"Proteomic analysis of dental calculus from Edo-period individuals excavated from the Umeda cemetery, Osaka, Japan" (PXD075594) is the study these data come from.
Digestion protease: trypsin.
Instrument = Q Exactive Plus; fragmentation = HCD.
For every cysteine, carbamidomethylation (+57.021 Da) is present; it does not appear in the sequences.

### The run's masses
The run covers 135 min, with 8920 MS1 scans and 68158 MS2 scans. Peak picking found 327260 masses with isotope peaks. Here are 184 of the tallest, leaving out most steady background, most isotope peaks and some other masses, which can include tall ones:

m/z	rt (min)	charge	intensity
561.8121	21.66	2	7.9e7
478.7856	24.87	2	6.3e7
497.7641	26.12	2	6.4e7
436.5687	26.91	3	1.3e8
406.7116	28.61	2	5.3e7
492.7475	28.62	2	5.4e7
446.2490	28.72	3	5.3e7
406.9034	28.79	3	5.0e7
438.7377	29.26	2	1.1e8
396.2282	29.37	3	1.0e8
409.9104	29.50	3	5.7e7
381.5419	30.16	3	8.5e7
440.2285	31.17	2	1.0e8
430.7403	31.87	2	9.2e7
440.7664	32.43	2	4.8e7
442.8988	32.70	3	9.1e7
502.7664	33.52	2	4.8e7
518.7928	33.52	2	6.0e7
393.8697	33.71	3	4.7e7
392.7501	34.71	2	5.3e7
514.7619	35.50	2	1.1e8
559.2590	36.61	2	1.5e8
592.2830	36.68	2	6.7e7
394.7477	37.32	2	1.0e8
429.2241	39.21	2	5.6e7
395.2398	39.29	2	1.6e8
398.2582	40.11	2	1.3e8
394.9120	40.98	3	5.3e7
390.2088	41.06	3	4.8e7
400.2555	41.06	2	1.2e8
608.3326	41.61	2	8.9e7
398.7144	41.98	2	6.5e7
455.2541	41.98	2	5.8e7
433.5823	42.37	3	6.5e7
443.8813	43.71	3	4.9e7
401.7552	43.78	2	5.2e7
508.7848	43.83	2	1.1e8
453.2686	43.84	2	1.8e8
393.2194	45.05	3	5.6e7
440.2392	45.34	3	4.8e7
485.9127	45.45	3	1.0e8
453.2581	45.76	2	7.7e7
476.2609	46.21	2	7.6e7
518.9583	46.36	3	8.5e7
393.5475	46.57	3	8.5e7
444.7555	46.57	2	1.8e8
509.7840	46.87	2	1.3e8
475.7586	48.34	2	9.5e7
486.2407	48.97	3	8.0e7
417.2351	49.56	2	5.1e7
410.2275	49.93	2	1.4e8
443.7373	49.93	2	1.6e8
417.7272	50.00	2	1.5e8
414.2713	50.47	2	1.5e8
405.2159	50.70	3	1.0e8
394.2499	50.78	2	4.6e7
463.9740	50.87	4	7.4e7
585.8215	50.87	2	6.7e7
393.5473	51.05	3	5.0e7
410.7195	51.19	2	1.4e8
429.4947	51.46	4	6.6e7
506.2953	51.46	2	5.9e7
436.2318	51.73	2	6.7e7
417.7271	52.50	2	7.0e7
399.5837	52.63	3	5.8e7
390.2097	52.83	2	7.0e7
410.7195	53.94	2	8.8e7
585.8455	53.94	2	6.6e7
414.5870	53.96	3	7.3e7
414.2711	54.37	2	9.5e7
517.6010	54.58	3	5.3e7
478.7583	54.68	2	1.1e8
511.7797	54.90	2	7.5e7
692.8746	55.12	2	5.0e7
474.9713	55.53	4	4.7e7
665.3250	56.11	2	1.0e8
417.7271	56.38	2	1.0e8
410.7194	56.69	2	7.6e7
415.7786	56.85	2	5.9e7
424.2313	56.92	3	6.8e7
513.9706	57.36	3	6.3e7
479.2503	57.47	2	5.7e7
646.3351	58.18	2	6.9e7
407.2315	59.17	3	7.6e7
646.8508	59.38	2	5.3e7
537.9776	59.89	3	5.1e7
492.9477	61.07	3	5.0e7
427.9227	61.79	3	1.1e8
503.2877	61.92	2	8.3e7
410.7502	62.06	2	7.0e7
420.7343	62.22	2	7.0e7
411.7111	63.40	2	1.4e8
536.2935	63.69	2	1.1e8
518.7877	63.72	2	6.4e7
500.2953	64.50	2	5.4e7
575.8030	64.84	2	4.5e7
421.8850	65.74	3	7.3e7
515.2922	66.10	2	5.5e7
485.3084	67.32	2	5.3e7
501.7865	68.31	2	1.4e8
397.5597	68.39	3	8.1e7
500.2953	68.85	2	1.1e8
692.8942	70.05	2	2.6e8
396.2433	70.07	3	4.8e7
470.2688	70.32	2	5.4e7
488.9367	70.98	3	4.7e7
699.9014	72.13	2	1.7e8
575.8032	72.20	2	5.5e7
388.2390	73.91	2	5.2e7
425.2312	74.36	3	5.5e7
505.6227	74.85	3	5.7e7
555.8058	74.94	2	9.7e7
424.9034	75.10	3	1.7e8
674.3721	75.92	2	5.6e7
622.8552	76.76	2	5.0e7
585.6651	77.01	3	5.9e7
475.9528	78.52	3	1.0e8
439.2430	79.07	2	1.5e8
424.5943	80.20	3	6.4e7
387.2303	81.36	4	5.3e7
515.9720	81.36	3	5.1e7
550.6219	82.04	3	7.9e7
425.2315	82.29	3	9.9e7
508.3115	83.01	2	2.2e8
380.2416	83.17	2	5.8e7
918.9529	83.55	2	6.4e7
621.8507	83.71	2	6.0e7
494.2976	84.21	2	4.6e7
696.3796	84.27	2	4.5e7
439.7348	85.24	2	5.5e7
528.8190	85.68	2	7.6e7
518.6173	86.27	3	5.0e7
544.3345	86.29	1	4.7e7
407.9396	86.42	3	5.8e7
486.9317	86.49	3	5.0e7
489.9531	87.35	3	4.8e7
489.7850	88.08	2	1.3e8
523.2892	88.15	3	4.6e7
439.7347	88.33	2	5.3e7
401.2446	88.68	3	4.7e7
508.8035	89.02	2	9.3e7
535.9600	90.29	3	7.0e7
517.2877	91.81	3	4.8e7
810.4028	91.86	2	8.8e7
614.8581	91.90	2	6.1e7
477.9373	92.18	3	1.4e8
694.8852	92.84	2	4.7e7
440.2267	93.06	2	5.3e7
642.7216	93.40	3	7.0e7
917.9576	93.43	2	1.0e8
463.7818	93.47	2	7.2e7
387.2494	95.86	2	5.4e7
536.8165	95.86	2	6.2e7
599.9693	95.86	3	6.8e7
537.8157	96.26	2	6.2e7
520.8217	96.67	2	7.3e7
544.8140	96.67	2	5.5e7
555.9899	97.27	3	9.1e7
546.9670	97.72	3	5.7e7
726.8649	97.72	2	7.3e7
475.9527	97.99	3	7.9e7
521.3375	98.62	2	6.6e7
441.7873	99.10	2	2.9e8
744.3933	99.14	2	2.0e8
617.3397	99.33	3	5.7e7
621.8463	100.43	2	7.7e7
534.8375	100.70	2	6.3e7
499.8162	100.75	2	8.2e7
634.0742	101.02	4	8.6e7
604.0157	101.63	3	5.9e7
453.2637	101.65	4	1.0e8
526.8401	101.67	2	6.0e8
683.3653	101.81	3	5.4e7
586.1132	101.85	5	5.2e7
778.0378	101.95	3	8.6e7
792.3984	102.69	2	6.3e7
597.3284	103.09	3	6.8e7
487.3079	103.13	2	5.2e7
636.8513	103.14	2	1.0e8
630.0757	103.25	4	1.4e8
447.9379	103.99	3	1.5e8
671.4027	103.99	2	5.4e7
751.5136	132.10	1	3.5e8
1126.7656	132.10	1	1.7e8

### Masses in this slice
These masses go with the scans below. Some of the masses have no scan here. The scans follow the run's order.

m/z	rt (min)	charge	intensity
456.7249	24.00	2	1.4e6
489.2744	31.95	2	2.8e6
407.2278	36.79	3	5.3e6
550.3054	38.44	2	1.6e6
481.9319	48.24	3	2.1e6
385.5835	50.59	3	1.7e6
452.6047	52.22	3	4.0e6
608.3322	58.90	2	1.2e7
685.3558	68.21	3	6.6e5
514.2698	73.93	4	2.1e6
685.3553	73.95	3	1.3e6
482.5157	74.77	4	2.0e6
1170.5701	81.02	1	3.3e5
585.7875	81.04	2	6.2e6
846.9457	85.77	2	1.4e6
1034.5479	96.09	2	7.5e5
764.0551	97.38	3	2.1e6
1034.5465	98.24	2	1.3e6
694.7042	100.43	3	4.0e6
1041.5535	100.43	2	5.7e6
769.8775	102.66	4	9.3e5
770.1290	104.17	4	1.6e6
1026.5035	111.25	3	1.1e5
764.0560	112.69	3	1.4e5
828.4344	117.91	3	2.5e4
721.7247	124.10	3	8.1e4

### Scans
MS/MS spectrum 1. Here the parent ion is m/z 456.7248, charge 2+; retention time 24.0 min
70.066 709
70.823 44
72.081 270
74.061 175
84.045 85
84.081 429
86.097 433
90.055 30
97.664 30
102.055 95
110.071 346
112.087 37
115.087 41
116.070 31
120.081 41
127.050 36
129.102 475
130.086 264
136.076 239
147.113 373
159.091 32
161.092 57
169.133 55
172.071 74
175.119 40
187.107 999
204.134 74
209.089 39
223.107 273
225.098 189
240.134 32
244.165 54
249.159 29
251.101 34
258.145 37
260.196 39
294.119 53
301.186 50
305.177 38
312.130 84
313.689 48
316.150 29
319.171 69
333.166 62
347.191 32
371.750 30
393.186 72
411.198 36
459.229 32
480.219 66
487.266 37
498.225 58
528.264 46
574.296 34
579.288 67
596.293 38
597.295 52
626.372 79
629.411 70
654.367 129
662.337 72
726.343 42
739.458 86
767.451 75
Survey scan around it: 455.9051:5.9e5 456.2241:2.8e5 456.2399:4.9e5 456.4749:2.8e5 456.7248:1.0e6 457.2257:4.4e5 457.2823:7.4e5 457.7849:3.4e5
Assignments: 90.055 is y1 +A | 187.107 is y2 +P | 316.150 is y3 +E | 225.098 is b2 +SH | 312.130 is b3 +S | 411.198 is b4 +V | 597.295 is b6 +SV | 726.343 is b7 +E | 294.119 is b3-H2O | 393.186 is b4-H2O | 480.219 is b5-H2O | 579.288 is b6-H2O | 70.066 is imm. P | 72.081 is imm. V | 84.045 is imm. E-H2O | 102.055 is imm. E | 110.071 is imm. H
Possible identities: {"SHSVSVEPA": 0.99}
Probably co-isolated: TSGGRHPVSPWGK (3+), giving 147.113 is y1 | 204.134 is y2 | 459.229 is b5 | 487.266 is y4 | 574.296 is y5 | 596.293 is b6

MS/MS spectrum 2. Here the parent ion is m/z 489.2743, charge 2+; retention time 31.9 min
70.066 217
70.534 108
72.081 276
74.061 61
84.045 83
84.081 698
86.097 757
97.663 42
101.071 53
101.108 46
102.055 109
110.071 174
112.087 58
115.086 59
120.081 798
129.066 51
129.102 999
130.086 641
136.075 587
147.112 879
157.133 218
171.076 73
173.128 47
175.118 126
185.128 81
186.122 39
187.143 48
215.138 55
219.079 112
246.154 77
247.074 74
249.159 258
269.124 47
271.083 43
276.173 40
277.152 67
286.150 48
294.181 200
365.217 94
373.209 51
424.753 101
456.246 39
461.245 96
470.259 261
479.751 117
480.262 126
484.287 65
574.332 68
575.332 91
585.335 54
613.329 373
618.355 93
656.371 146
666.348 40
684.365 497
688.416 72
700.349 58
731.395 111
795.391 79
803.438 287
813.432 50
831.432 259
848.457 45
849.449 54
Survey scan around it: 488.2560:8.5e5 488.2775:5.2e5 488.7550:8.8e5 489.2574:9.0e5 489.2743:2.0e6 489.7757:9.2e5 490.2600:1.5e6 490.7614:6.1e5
Assignments: nothing assigned
Possible identities: unknown

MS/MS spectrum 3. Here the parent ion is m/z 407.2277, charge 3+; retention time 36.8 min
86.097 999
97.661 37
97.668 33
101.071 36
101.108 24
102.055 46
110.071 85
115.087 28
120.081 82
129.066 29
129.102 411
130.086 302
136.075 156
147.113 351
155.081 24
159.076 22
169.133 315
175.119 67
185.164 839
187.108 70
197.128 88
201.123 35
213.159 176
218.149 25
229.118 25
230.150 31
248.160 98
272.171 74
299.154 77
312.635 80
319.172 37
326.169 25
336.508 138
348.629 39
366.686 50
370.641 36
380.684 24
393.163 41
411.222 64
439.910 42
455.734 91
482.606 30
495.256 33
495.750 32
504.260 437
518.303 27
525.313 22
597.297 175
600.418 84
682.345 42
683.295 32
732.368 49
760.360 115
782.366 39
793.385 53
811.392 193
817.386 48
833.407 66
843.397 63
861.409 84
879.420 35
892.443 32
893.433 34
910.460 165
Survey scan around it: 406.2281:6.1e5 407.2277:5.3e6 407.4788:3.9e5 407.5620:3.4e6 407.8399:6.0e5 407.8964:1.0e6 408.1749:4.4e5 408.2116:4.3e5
Assignments: nothing assigned
Possible identities: not identified

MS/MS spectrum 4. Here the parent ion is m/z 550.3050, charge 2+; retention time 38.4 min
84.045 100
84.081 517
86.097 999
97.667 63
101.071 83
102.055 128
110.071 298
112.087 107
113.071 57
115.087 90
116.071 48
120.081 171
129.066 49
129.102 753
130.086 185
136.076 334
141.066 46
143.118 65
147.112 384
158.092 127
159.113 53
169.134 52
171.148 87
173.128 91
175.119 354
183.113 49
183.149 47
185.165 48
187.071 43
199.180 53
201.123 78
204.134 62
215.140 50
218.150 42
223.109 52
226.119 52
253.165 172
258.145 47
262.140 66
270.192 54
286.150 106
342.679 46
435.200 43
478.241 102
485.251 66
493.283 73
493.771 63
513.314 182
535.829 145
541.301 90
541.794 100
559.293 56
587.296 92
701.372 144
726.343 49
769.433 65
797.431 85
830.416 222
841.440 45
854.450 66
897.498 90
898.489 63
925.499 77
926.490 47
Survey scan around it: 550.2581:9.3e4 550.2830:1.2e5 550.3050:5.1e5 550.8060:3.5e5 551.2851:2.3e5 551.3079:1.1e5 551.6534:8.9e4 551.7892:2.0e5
Assignments: 175.119 is y1 +R | 513.314 is y5 | 701.372 is y7 +GM | 830.416 is y8 +E | 270.192 is b2 +LR | 587.296 is b5 +EGM | 342.679 is b6²⁺ +P | 797.431 is b7 +I | 854.450 is b8 +G | 925.499 is b9 +A | 158.092 is y1-NH3 | 286.150 is y3-NH3 | 485.251 is y9-NH3²⁺ | 253.165 is b2-NH3 | 769.433 is a7 | 897.498 is a9 | 541.301 is precursor-H2O²⁺ | 541.794 is precursor-NH3²⁺ | 84.045 is imm. E-H2O | 86.097 is imm. L/I | 102.055 is imm. E | 112.087 is imm. R-NH3
Possible identities: {"LREGMPIGAR": 0.99}

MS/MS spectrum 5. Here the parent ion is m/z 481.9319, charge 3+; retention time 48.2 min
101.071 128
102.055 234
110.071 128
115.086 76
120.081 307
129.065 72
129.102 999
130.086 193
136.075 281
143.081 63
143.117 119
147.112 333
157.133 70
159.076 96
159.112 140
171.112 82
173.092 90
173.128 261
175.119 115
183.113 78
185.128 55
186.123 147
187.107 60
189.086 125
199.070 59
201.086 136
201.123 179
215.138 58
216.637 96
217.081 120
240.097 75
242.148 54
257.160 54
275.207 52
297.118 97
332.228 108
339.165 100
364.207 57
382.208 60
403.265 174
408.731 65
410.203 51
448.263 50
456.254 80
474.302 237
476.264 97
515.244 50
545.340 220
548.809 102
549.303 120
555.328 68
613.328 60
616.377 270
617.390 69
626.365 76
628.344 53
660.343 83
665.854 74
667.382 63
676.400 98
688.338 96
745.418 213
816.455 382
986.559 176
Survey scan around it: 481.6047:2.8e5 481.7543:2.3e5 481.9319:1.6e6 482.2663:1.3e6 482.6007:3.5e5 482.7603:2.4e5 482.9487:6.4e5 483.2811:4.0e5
Assignments: 147.112 is y1 +K | 275.207 is y2 +K | 332.228 is y3 +G | 403.265 is y4 +A | 474.302 is y5 +A | 545.340 is y6 +A | 616.377 is y7 +A | 745.418 is y8 +E | 816.455 is y9 +A | 408.731 is y9²⁺ | 986.559 is y11 +GL | 665.854 is y14²⁺ +SEQ | 201.123 is b2 +LS | 515.244 is b5 +EQG | 129.102 is y1-H2O | 130.086 is y1-NH3 | 364.207 is y8-H2O²⁺ | 548.809 is y12-H2O²⁺ | 549.303 is y12-NH3²⁺ | 613.328 is y13-H2O²⁺ | 183.113 is b2-H2O | 173.128 is a2 | 115.086 is internal AA-CO | 129.065 is internal AG | 143.081 is internal AA | 143.117 is internal GL-CO | 157.133 is internal LA-CO | 171.112 is internal GL | 173.092 is internal AE-CO | 185.128 is internal LA | 186.123 is internal GK | 189.086 is internal SE-CO | 199.070 is internal SE-H2O | 201.086 is internal AE | 217.081 is internal SE | 242.148 is internal GLA | 257.160 is internal AGK | 101.071 is imm. Q | 102.055 is imm. E
Possible identities: {"LSEQGLAEAAAAGKK": 0.99}

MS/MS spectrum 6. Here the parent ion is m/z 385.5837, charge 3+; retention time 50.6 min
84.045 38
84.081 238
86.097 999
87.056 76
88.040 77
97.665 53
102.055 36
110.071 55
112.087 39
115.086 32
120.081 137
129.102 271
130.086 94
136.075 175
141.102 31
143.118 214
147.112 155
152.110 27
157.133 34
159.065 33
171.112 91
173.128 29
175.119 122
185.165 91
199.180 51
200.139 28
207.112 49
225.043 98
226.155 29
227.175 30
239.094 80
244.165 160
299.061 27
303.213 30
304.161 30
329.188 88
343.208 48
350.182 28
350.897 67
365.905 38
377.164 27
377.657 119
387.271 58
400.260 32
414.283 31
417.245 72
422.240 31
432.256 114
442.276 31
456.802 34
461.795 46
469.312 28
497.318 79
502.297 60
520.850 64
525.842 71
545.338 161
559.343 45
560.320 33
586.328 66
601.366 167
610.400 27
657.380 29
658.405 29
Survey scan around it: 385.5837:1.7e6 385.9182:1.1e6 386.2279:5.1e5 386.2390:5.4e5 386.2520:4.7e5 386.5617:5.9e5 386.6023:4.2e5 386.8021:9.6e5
Assignments: 147.112 is y1 +K | 303.213 is y2 +R | 152.110 is y2²⁺ | 432.256 is y3 +E | 545.338 is y4 +L | 520.850 is y8²⁺ | 497.318 is b4 | 610.400 is b5 +I | 129.102 is y1-H2O | 130.086 is y1-NH3 | 87.056 is a1 | 200.139 is a2 | 84.045 is imm. E-H2O | 84.081 is imm. K-NH3 | 86.097 is imm. L/I | 102.055 is imm. E | 112.087 is imm. R-NH3
Possible identities: {"NLRLILERK": 0.80, "GLLRVALERK": 0.05}
The fragments do not clearly separate these candidates.

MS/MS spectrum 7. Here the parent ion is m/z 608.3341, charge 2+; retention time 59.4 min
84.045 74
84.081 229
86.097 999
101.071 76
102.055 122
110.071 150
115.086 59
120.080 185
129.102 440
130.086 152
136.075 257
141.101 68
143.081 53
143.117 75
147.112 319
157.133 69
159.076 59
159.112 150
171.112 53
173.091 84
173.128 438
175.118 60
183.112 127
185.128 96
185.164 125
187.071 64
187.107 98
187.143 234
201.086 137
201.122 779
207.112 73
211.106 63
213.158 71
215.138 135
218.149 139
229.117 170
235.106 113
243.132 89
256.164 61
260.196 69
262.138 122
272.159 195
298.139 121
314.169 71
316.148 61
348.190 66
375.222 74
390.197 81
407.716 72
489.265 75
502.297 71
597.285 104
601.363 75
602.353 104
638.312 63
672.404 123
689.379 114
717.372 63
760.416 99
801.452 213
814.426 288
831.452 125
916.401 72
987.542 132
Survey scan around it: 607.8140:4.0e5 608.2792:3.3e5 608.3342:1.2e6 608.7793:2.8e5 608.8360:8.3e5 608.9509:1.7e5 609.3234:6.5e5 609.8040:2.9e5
Assignments: 147.112 is y1 +K | 260.196 is y2 +L | 689.379 is y7 | 760.416 is y8 +A | 831.452 is y9 +A | 143.081 is b2 +AA | 256.164 is b3 +L | 129.102 is y1-H2O | 130.086 is y1-NH3 | 814.426 is y9-NH3 | 407.716 is y9-NH3²⁺ | 115.086 is a2 | 298.139 is internal SVE-H2O | 314.169 is internal ALE | 316.148 is internal SVE | 84.045 is imm. E-H2O | 84.081 is imm. K-NH3 | 86.097 is imm. L/I | 102.055 is imm. E
Possible identities: {"AALEAAGGSVELK": 0.65, "AALEAAGGSVEIK": 0.25}
I/L variants: identical fragment masses.
Probably co-isolated: SLAEPDLVGDAK (2+), giving 201.122 is b2 | 218.149 is y2 | 272.159 is b3 | 390.197 is y4 | 489.265 is y5 | 717.372 is y7

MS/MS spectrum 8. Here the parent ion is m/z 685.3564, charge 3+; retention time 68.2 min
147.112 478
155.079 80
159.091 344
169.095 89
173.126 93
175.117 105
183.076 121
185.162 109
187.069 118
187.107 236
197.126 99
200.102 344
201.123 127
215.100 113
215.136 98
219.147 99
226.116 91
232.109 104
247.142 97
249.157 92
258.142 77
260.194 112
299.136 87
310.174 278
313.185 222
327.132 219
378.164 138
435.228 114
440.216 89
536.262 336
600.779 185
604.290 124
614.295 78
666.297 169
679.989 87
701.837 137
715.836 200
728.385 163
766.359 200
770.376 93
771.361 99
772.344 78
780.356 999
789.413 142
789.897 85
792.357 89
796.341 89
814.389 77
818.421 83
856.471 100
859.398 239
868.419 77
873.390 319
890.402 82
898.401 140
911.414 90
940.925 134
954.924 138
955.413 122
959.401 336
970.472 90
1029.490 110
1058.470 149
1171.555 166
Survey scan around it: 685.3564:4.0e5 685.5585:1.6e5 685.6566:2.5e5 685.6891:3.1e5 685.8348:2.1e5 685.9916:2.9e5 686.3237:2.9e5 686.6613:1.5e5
Assignments: 147.112 is y1 +K | 260.194 is y2 +I | 728.385 is y7 | 856.471 is y8 +K | 789.413 is y15²⁺ | 215.100 is b2 +DV | 378.164 is b3 +Y | 614.295 is b5 +VH | 770.376 is b7 +GV | 187.107 is a2
Possible identities: {"DVYVHGVDEALKDANPAIK": 0.90}

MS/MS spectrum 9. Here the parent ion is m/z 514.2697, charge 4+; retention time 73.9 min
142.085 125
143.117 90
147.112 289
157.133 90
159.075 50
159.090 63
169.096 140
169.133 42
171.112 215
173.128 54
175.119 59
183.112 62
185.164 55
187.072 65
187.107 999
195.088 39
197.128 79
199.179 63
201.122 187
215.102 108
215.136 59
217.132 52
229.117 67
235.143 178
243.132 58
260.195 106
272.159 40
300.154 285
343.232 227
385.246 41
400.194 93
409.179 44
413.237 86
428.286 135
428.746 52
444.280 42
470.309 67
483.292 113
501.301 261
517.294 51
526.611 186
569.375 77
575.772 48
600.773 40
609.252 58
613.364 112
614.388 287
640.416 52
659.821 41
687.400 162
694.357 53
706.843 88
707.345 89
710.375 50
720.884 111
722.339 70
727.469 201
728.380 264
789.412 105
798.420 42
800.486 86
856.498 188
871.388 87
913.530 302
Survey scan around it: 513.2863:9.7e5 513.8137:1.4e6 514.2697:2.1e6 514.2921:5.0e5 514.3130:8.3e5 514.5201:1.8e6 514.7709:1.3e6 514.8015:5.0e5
Same neutral mass as scan 8, in a different charge state, but 6 min later. Shared peaks include scan 8's b2, y1, y2 and y15²⁺.
Assignments: 147.112 is y1 +K | 260.195 is y2 +I | 428.286 is y4 +PA | 613.364 is y6 +AN | 428.746 is y8²⁺ +KD | 720.884 is y14²⁺ | 789.412 is y15²⁺ +H | 526.611 is y15³⁺ | 215.102 is b2 +DV | 710.375 is y7-H2O | 187.107 is a2 | 400.194 is internal YVH | 409.179 is internal HGVD
Possible identities: {"DVYVHGVDEALKDANPAIK": 0.99}

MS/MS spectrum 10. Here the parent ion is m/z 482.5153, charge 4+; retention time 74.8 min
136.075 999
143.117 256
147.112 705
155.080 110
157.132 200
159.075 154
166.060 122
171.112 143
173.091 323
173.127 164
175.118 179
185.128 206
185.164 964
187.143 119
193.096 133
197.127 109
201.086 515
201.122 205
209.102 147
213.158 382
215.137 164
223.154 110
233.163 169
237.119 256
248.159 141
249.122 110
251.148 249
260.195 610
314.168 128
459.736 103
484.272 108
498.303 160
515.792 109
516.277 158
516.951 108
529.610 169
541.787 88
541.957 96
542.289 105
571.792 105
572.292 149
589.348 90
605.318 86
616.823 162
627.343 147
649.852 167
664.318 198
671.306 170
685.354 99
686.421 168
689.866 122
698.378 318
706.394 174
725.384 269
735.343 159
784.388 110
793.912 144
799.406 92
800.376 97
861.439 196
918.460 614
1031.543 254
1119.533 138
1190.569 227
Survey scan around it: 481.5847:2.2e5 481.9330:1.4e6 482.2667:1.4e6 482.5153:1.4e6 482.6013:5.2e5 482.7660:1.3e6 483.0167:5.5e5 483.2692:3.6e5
Assignments: 147.112 is y1 +K | 260.195 is y2 +L | 689.866 is y13²⁺ | 725.384 is y14²⁺ +A | 793.912 is y15²⁺ +H | 529.610 is y15³⁺ | 515.792 is b11-NH3²⁺
Possible identities: {"AGIVHATIGRASFAEADLK": 0.90}

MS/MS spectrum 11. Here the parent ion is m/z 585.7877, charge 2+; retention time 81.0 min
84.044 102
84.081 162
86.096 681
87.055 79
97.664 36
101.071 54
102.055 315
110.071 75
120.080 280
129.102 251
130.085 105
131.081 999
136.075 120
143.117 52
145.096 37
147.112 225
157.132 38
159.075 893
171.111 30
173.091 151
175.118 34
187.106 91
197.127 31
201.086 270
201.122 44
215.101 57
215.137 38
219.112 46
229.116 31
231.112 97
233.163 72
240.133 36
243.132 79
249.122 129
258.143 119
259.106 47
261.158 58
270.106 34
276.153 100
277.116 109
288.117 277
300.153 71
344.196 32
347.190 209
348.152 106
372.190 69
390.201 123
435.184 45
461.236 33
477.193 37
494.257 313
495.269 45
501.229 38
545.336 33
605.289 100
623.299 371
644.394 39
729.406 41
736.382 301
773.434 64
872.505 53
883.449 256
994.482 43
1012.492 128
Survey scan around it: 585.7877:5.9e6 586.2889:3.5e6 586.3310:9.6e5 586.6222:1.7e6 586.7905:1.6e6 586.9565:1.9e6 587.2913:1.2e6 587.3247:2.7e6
Assignments: 147.112 is y1 +K | 276.153 is y2 +Q[Deamidated] | 347.190 is y3 +A | 494.257 is y4 +F | 623.299 is y5 +E | 736.382 is y6 +I | 883.449 is y7 +F | 1012.492 is y8 +E | 159.075 is b2 +SA | 288.117 is b3 +E | 435.184 is b4 +F | 129.102 is y1-H2O | 130.085 is y1-NH3 | 258.143 is y2-H2O | 605.289 is y5-H2O | 994.482 is y8-H2O | 270.106 is b3-H2O | 131.081 is a2 | 173.091 is internal AE-CO | 201.086 is internal AE | 215.137 is internal IE-CO | 219.112 is internal FA | 233.163 is internal FI-CO | 243.132 is internal IE | 249.122 is internal EF-CO | 259.106 is internal EF-H2O | 261.158 is internal FI | 277.116 is internal EF | 348.152 is internal AEF | 372.190 is internal EFI-H2O | 390.201 is internal EFI | 461.236 is internal AEFI | 477.193 is internal EFAQ[Deamidated] | 84.044 is imm. E-H2O | 84.081 is imm. K-NH3 | 86.096 is imm. L/I | 102.055 is imm. E | 120.080 is imm. F
Possible identities: {"SAEFIEFAQ[Deamidated]K": 0.99}

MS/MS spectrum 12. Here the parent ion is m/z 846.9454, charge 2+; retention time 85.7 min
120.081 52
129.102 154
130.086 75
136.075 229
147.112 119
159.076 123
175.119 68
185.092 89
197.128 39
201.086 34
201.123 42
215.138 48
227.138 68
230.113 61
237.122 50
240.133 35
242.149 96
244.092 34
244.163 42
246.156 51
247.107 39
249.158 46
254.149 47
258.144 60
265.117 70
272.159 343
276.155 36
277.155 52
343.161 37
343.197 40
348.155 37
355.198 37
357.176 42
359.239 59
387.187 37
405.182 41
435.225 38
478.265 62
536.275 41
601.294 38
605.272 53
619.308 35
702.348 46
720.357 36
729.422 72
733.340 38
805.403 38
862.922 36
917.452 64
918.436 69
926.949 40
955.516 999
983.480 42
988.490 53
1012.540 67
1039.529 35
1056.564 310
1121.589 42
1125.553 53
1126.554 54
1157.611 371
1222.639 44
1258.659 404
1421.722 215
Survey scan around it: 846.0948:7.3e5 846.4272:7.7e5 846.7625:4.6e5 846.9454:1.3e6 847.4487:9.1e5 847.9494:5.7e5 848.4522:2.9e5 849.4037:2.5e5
Assignments: 175.119 is y1 +R | 246.156 is y2 +A | 359.239 is y3 +I | 729.422 is y6 +QLE | 955.516 is y8 +PE | 478.265 is y8²⁺ | 1056.564 is y9 +T | 1157.611 is y10 +T | 1258.659 is y11 +T | 1421.722 is y12 +Y | 159.076 is b2 +SA | 272.159 is b3 +I | 435.225 is b4 +Y | 536.275 is b5 +T | 1039.529 is y9-NH3 | 254.149 is b3-H2O | 619.308 is b6-H2O | 720.357 is b7-H2O | 244.163 is a3 | 237.122 is internal YT-CO | 247.107 is internal YT-H2O | 249.158 is internal IY-CO | 265.117 is internal YT | 277.155 is internal IY | 136.075 is imm. Y
Possible identities: {"SAIYTTTPEQLEIAR": 0.99}
Probably co-isolated: AGLTTQLQDLQNQHAALQAEEEK (3+), giving 147.112 is y1 | 242.149 is b3 | 276.155 is y2 | 343.197 is b4 | 605.272 is y5 | 917.452 is y8 | 988.490 is y9 | 1125.553 is y10

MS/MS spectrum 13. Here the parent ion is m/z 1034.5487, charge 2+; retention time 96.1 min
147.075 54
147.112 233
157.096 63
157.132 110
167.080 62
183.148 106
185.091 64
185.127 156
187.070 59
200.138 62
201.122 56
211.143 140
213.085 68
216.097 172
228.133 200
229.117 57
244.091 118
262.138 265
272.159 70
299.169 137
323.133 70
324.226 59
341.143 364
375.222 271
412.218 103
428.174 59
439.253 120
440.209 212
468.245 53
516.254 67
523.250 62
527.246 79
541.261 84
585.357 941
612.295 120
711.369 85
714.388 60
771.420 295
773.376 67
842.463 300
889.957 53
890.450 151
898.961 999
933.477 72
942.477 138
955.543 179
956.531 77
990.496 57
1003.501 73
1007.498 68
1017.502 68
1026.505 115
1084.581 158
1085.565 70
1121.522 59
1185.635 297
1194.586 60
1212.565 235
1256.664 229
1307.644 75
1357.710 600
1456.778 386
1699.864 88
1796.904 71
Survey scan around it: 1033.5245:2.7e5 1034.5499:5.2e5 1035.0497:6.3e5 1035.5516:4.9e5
Assignments: 147.112 is y1 +K | 262.138 is y2 +D | 375.222 is y3 +I | 585.357 is y5 +PI | 771.420 is y7 +GE | 842.463 is y8 +A | 955.543 is y9 +L | 1084.581 is y10 +E | 1185.635 is y11 +T | 1256.664 is y12 +A | 1357.710 is y13 +T | 1456.778 is y14 +V | 1699.864 is y16 +DQ | 1796.904 is y17 +P | 898.961 is y17²⁺ | 942.477 is y18²⁺ +S | 185.127 is b2 +AL | 272.159 is b3 +S | 612.295 is b6 +PDQ | 711.369 is b7 +V | 889.957 is y17-H2O²⁺ | 890.450 is y17-NH3²⁺ | 933.477 is y18-H2O²⁺ | 990.496 is y19-NH3²⁺ | 157.132 is a2 | 157.096 is internal SP-CO | 167.080 is internal SP-H2O | 183.148 is internal PI-CO | 185.091 is internal SP | 187.070 is internal GE | 200.138 is internal QV-CO | 201.122 is internal LS | 211.143 is internal PI | 213.085 is internal PD | 216.097 is internal DQ-CO | 228.133 is internal QV | 229.117 is internal ID | 244.091 is internal DQ | 324.226 is internal PII | 341.143 is internal PDQ | 428.174 is internal SPDQ | 439.253 is internal PIID | 440.209 is internal PDQV | 541.261 is internal PDQVT
Possible identities: {"ALSPDQVTATELAGEPIIDK": 0.99}

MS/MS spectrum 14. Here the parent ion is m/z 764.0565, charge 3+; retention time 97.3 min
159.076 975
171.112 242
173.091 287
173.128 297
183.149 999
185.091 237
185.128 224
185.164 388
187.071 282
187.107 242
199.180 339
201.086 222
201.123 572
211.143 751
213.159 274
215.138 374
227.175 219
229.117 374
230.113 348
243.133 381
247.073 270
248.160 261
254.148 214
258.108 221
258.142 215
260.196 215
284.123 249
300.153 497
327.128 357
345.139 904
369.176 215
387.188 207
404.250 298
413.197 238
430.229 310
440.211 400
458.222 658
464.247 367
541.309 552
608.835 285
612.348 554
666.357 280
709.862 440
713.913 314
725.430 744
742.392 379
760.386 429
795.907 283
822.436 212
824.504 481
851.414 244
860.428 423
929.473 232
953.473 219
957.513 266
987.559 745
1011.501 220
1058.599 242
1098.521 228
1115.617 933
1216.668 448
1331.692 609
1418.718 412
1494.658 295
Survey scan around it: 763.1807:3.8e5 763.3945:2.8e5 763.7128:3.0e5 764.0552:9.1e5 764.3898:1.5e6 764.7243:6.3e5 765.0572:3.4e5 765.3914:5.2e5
Assignments: 404.250 is y4 | 541.309 is y5 +H | 612.348 is y6 +A | 725.430 is y7 +L | 824.504 is y8 +V | 987.559 is y9 +Y | 1058.599 is y10 +A | 1115.617 is y11 +G | 1216.668 is y12 +T | 608.835 is y12²⁺ | 1331.692 is y13 +D | 666.357 is y13²⁺ | 1418.718 is y14 +S | 709.862 is y14²⁺ | 760.386 is y15²⁺ +T | 795.907 is y16²⁺ +A | 860.428 is y17²⁺ +E | 159.076 is b2 +SA | 230.113 is b3 +A | 345.139 is b4 +D | 458.222 is b5 +L | 851.414 is y17-H2O²⁺ | 327.128 is b4-H2O | 440.211 is b5-H2O | 430.229 is a5 | 171.112 is internal AV | 173.091 is internal AT | 185.128 is internal LA | 185.164 is internal VL-CO | 187.071 is internal AD | 199.180 is internal LI-CO | 201.086 is internal EA | 201.123 is internal DL-CO | 213.159 is internal VL | 215.138 is internal IE-CO | 227.175 is internal LI | 229.117 is internal DL | 243.133 is internal IE | 258.108 is internal AAD | 258.142 is internal SAV | 300.153 is internal ADL
Possible identities: {"SAADLIEATSDTGAYVLAHSAVK": 0.99}

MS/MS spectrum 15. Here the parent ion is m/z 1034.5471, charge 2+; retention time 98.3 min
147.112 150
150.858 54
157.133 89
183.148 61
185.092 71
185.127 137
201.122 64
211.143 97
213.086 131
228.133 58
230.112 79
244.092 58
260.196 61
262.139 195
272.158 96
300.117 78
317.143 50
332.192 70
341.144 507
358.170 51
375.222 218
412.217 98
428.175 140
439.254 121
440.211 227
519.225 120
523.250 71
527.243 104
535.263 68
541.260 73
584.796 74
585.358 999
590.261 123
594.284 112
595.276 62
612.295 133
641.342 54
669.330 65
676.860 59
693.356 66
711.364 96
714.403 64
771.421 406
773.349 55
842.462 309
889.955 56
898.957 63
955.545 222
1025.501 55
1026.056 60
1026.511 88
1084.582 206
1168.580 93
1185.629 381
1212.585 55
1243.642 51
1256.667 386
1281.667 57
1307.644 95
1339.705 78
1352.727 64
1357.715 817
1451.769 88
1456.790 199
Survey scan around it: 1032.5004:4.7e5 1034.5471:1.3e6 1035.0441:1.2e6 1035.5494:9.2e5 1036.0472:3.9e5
Same precursor as scan 13, but 2 min later. Recurring here: that scan's y8, y9, y10, y11, y12, y13, y14 and y17²⁺.
Assignments: 147.112 is y1 +K | 262.139 is y2 +D | 375.222 is y3 +I | 585.358 is y5 +PI | 714.403 is y6 +E | 771.421 is y7 +G | 842.462 is y8 +A | 955.545 is y9 +L | 1084.582 is y10 +E | 1185.629 is y11 +T | 1256.667 is y12 +A | 1357.715 is y13 +T | 1456.790 is y14 +V | 898.957 is y17²⁺ +PDQ | 185.127 is b2 +AL | 272.158 is b3 +S | 612.295 is b6 +PDQ | 711.364 is b7 +V | 1339.705 is y13-H2O | 889.955 is y17-H2O²⁺ | 594.284 is b6-H2O | 693.356 is b7-H2O | 157.133 is a2 | 183.148 is internal PI-CO | 185.092 is internal SP | 201.122 is internal LS | 211.143 is internal PI | 213.086 is internal PD | 228.133 is internal QV | 244.092 is internal DQ | 300.117 is internal SPD | 341.144 is internal PDQ | 428.175 is internal SPDQ | 439.254 is internal PIID | 440.211 is internal PDQV | 541.260 is internal PDQVT
Possible identities: {"ALSPDQVTATELAGEPIIDK": 0.99}

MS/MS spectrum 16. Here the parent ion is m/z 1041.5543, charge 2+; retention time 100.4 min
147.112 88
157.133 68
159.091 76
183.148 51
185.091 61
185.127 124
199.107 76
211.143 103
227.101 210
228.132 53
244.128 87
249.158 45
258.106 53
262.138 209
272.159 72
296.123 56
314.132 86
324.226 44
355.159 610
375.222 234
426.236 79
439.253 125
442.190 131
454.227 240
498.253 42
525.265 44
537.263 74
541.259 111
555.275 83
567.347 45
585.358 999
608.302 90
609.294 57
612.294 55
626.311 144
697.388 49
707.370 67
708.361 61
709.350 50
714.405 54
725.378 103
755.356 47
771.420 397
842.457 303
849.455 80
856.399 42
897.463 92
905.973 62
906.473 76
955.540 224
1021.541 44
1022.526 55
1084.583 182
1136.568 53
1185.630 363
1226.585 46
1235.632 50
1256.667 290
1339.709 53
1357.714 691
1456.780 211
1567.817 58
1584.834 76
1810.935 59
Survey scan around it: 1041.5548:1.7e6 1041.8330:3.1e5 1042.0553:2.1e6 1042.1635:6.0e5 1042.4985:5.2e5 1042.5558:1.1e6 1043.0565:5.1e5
Assignments: nothing assigned
Possible identities: unassigned

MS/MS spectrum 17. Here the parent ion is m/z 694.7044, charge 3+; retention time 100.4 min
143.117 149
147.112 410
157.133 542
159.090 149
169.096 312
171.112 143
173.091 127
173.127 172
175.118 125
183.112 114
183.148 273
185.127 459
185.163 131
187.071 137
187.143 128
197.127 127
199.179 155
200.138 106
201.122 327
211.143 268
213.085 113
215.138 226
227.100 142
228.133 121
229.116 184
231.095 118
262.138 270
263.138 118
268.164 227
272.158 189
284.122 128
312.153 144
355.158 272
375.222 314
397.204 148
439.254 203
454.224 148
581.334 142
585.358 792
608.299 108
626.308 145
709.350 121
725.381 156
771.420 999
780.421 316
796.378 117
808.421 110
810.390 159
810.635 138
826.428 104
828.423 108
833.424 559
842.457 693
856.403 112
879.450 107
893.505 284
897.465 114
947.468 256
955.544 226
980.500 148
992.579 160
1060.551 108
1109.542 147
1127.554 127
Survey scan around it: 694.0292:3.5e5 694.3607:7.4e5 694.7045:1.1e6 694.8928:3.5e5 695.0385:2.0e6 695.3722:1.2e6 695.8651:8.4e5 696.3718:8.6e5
Assignments: nothing assigned
Possible identities: unknown

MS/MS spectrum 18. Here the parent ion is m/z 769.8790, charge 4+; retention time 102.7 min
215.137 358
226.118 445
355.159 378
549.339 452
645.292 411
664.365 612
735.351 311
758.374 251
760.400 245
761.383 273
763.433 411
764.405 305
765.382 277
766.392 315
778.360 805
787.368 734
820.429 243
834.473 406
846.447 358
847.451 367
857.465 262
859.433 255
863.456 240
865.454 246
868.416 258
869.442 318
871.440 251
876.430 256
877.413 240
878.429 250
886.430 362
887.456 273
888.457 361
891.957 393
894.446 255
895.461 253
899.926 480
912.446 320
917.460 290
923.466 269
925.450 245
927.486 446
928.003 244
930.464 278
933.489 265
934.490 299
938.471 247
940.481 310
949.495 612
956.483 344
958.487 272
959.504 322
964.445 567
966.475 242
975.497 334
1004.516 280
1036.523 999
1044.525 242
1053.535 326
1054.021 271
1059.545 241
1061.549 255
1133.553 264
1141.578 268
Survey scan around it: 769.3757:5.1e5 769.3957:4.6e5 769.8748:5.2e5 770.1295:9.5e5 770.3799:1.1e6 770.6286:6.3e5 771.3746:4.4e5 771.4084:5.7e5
Assignments: 549.339 is y5 | 664.365 is y6 +D | 763.433 is y7 +V | 834.473 is y8 +A | 949.495 is y9 +D | 1036.523 is y10 +S | 645.292 is b5 | 758.374 is b6 +L | 857.465 is b7 +V | 1004.516 is b8 +F | 1141.578 is b9 +H | 787.368 is b15²⁺ | 899.926 is b17²⁺ +PQ | 964.445 is b18²⁺ +E | 735.351 is b14-NH3²⁺ | 778.360 is b15-H2O²⁺ | 765.382 is precursor-H2O⁴⁺ | 355.159 is internal PQE
Possible identities: {"ERPFDLVFHGGSGSSPQEISDAVDFGVVK": 0.99}

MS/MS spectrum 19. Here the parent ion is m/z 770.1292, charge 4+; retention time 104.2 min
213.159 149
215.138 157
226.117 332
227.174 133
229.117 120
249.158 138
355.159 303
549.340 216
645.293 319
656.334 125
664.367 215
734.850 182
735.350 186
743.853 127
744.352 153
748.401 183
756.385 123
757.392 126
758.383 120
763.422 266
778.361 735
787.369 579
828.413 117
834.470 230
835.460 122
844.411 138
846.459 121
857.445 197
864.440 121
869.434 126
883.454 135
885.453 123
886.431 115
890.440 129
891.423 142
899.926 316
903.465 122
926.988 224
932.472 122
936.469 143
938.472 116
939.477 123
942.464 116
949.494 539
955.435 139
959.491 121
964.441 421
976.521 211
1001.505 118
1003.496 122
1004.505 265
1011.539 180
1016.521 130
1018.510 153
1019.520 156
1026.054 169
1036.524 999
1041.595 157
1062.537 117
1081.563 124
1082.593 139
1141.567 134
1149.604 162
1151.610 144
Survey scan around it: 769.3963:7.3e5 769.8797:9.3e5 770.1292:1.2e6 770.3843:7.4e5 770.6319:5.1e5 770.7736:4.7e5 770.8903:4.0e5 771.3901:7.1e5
Assignments: 549.340 is y5 | 664.367 is y6 +D | 763.422 is y7 +V | 834.470 is y8 +A | 949.494 is y9 +D | 1036.524 is y10 +S | 1149.604 is y11 +I | 645.293 is b5 | 758.383 is b6 +L | 857.445 is b7 +V | 1004.505 is b8 +F | 1141.567 is b9 +H | 743.853 is b14²⁺ | 787.369 is b15²⁺ +S | 899.926 is b17²⁺ +PQ | 964.441 is b18²⁺ +E | 932.472 is y9-NH3 | 1018.510 is y10-H2O | 1019.520 is y10-NH3 | 734.850 is b14-H2O²⁺ | 735.350 is b14-NH3²⁺ | 778.361 is b15-H2O²⁺ | 891.423 is b17-NH3²⁺ | 955.435 is b18-H2O²⁺ | 976.521 is a8 | 213.159 is internal LV | 226.117 is internal PQ | 229.117 is internal DL | 355.159 is internal PQE | 744.352 is b14²⁺+i
Possible identities: {"ERPFDLVFHGGSGSSPQEISDAVDFGVVK as its M+1 isotope": 0.99}

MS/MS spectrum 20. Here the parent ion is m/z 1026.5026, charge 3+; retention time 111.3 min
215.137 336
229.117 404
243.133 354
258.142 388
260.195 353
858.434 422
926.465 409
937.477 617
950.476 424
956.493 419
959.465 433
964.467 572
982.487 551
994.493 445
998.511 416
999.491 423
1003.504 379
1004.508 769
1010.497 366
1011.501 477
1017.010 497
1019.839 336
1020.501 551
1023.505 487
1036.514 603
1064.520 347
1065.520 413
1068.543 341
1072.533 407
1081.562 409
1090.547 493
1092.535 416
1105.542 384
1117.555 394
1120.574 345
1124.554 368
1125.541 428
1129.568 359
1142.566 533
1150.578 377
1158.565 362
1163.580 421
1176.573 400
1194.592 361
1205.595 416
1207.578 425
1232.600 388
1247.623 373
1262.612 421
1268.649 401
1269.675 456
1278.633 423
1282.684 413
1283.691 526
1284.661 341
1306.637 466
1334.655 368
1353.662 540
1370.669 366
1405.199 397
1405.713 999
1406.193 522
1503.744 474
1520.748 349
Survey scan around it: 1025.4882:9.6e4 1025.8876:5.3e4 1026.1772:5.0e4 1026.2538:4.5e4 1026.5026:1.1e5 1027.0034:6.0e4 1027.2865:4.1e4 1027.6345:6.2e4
Assignments: 1036.514 is y10 | 1278.633 is y12 +EI | 1503.744 is y14 +PQ | 1004.508 is b8 | 959.465 is y20-H2O²⁺ | 1207.578 is y24-H2O²⁺ | 1124.554 is b9-NH3 | 1020.501 is precursor-NH3³⁺
Possible identities: {"ERPFDLVFHGGSGSSPQEISDAVDFGVVK as its M+1 isotope": 0.55}

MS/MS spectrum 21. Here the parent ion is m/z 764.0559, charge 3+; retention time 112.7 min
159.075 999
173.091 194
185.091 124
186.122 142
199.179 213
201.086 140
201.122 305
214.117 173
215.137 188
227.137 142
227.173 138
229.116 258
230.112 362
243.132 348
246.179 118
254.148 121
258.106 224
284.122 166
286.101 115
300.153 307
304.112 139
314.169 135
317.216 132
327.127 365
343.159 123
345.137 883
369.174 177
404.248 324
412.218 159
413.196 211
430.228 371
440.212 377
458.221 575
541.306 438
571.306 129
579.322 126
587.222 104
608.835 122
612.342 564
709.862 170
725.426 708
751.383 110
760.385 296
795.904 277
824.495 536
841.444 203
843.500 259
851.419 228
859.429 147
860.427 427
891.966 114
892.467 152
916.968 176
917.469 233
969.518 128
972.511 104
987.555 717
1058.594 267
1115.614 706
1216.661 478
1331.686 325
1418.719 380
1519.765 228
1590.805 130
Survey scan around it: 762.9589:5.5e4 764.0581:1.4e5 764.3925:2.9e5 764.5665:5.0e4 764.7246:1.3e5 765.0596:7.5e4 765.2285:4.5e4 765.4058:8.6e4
Same precursor as scan 14, but 15 min later. The peaks in common include scan 14's y12, y12²⁺, y13, y14, y14²⁺, y15²⁺, y16²⁺ and y17²⁺.
Assignments: 246.179 is y2 +VK | 317.216 is y3 +A | 404.248 is y4 +S | 541.306 is y5 +H | 612.342 is y6 +A | 725.426 is y7 +L | 824.495 is y8 +V | 987.555 is y9 +Y | 1058.594 is y10 +A | 1115.614 is y11 +G | 1216.661 is y12 +T | 608.835 is y12²⁺ | 1331.686 is y13 +D | 1418.719 is y14 +S | 709.862 is y14²⁺ | 1519.765 is y15 +T | 760.385 is y15²⁺ | 1590.805 is y16 +A | 795.904 is y16²⁺ | 860.427 is y17²⁺ +E | 916.968 is y18²⁺ +I | 159.075 is b2 +SA | 230.112 is b3 +A | 345.137 is b4 +D | 458.221 is b5 +L | 571.306 is b6 +I | 751.383 is y15-H2O²⁺ | 851.419 is y17-H2O²⁺ | 327.127 is b4-H2O | 440.212 is b5-H2O | 430.228 is a5 | 173.091 is internal AT | 199.179 is internal LI-CO | 201.086 is internal EA | 201.122 is internal DL-CO | 215.137 is internal IE-CO | 227.173 is internal LI | 229.116 is internal DL | 243.132 is internal IE | 258.106 is internal AAD | 286.101 is internal TSD-H2O | 300.153 is internal ADL | 304.112 is internal TSD | 314.169 is internal IEA | 917.469 is y18²⁺+i
Possible identities: {"SAADLIEATSDTGAYVLAHSAVK": 0.99}

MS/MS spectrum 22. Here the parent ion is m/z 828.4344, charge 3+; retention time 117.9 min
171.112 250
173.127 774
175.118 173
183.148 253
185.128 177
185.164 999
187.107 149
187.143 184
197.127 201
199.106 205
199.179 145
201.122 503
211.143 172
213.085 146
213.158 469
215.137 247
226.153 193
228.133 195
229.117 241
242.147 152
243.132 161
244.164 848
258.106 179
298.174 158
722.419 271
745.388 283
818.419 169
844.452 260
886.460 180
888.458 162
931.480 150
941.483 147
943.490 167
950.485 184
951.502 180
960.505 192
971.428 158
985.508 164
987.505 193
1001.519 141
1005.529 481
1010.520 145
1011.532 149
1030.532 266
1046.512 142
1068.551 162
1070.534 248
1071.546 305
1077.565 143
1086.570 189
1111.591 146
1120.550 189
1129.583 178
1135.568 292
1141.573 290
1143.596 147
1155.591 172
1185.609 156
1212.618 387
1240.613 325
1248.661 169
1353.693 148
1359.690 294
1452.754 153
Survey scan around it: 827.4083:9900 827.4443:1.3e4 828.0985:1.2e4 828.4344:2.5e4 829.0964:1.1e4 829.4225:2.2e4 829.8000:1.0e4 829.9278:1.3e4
Assignments: 244.164 is y2 +PK | 745.388 is y6 | 844.452 is y7 +V | 1030.532 is y8 +W | 1135.568 is y19²⁺ | 213.158 is b2 +LV | 1068.551 is b9 | 1240.613 is b11 +DG | 1353.693 is b12 +I | 1452.754 is b13 +V | 226.153 is y2-H2O | 1111.591 is y9-H2O | 941.483 is y16-NH3²⁺ | 185.164 is a2 | 1212.618 is a11
Possible identities: {"LVEELQAERDGIVWVQEMLPK as its M+1 isotope": 0.85}

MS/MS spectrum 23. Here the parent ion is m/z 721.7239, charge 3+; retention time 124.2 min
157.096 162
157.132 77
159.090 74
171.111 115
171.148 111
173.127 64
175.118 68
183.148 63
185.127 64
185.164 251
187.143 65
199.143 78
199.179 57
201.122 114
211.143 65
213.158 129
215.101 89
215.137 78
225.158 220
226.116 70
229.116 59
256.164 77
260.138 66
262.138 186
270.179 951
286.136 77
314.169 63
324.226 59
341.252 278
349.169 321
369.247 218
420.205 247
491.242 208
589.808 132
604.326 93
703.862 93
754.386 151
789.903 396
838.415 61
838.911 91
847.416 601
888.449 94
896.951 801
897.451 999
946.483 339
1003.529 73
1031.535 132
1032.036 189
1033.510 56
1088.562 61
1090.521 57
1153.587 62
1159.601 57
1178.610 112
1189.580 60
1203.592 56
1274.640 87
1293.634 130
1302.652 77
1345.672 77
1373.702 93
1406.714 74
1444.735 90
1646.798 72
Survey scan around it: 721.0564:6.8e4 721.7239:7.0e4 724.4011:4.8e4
Assignments: 262.138 is y2 +DK | 349.169 is y3 +S | 420.205 is y4 +A | 491.242 is y5 +A | 604.326 is y6 +L | 1178.610 is y11 | 589.808 is y11²⁺ | 1293.634 is y12 +D | 1406.714 is y13 +L | 703.862 is y13²⁺ | 754.386 is y14²⁺ +T | 789.903 is y15²⁺ +A | 847.416 is y16²⁺ +D | 896.951 is y17²⁺ +V | 946.483 is y18²⁺ +V | 1031.535 is y20²⁺ +GL | 157.096 is b2 +VG | 270.179 is b3 +L | 369.247 is b4 +V | 838.415 is y16-H2O²⁺ | 838.911 is y16-NH3²⁺ | 341.252 is a4 | 157.132 is internal LA-CO | 171.111 is internal GL | 171.148 is internal VV-CO | 185.127 is internal LA | 185.164 is internal LV-CO | 187.143 is internal TL-CO | 199.143 is internal VV | 201.122 is internal LD-CO | 213.158 is internal LV | 215.101 is internal VD | 215.137 is internal TL | 229.116 is internal LD | 256.164 is internal LAA | 286.136 is internal VDA | 314.169 is internal VVD | 897.451 is y17²⁺+i | 1032.036 is y20²⁺+i
Possible identities: {"VGLVVDATLDAAREFLAASDK as its M+2 isotope": 0.99}

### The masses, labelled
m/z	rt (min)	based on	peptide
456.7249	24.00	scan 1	SHSVSVEPA
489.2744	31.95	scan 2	unlabelled
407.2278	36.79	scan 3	unlabelled
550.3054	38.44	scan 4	LREGMPIGAR
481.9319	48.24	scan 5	LSEQGLAEAAAAGKK
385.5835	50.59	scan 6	NLRLILERK (uncertain)
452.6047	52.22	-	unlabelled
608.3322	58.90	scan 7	AALEAAGGSVELK (I or L uncertain)
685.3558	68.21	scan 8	DVYVHGVDEALKDANPAIK
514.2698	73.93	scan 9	DVYVHGVDEALKDANPAIK
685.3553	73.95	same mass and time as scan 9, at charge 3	DVYVHGVDEALKDANPAIK
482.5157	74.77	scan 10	AGIVHATIGRASFAEADLK
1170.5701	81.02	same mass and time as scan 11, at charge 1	SAEFIEFAQ[Deamidated]K
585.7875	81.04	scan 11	SAEFIEFAQ[Deamidated]K
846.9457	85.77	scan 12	SAIYTTTPEQLEIAR
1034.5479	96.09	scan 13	ALSPDQVTATELAGEPIIDK
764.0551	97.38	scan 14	SAADLIEATSDTGAYVLAHSAVK
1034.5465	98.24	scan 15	ALSPDQVTATELAGEPIIDK
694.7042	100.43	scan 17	unlabelled
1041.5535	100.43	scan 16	unlabelled
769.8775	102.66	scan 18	ERPFDLVFHGGSGSSPQEISDAVDFGVVK
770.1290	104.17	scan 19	ERPFDLVFHGGSGSSPQEISDAVDFGVVK as its M+1 isotope
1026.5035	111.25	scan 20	ERPFDLVFHGGSGSSPQEISDAVDFGVVK as its M+1 isotope (uncertain)
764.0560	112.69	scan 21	SAADLIEATSDTGAYVLAHSAVK
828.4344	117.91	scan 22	LVEELQAERDGIVWVQEMLPK as its M+1 isotope
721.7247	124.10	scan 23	VGLVVDATLDAAREFLAASDK as its M+2 isotope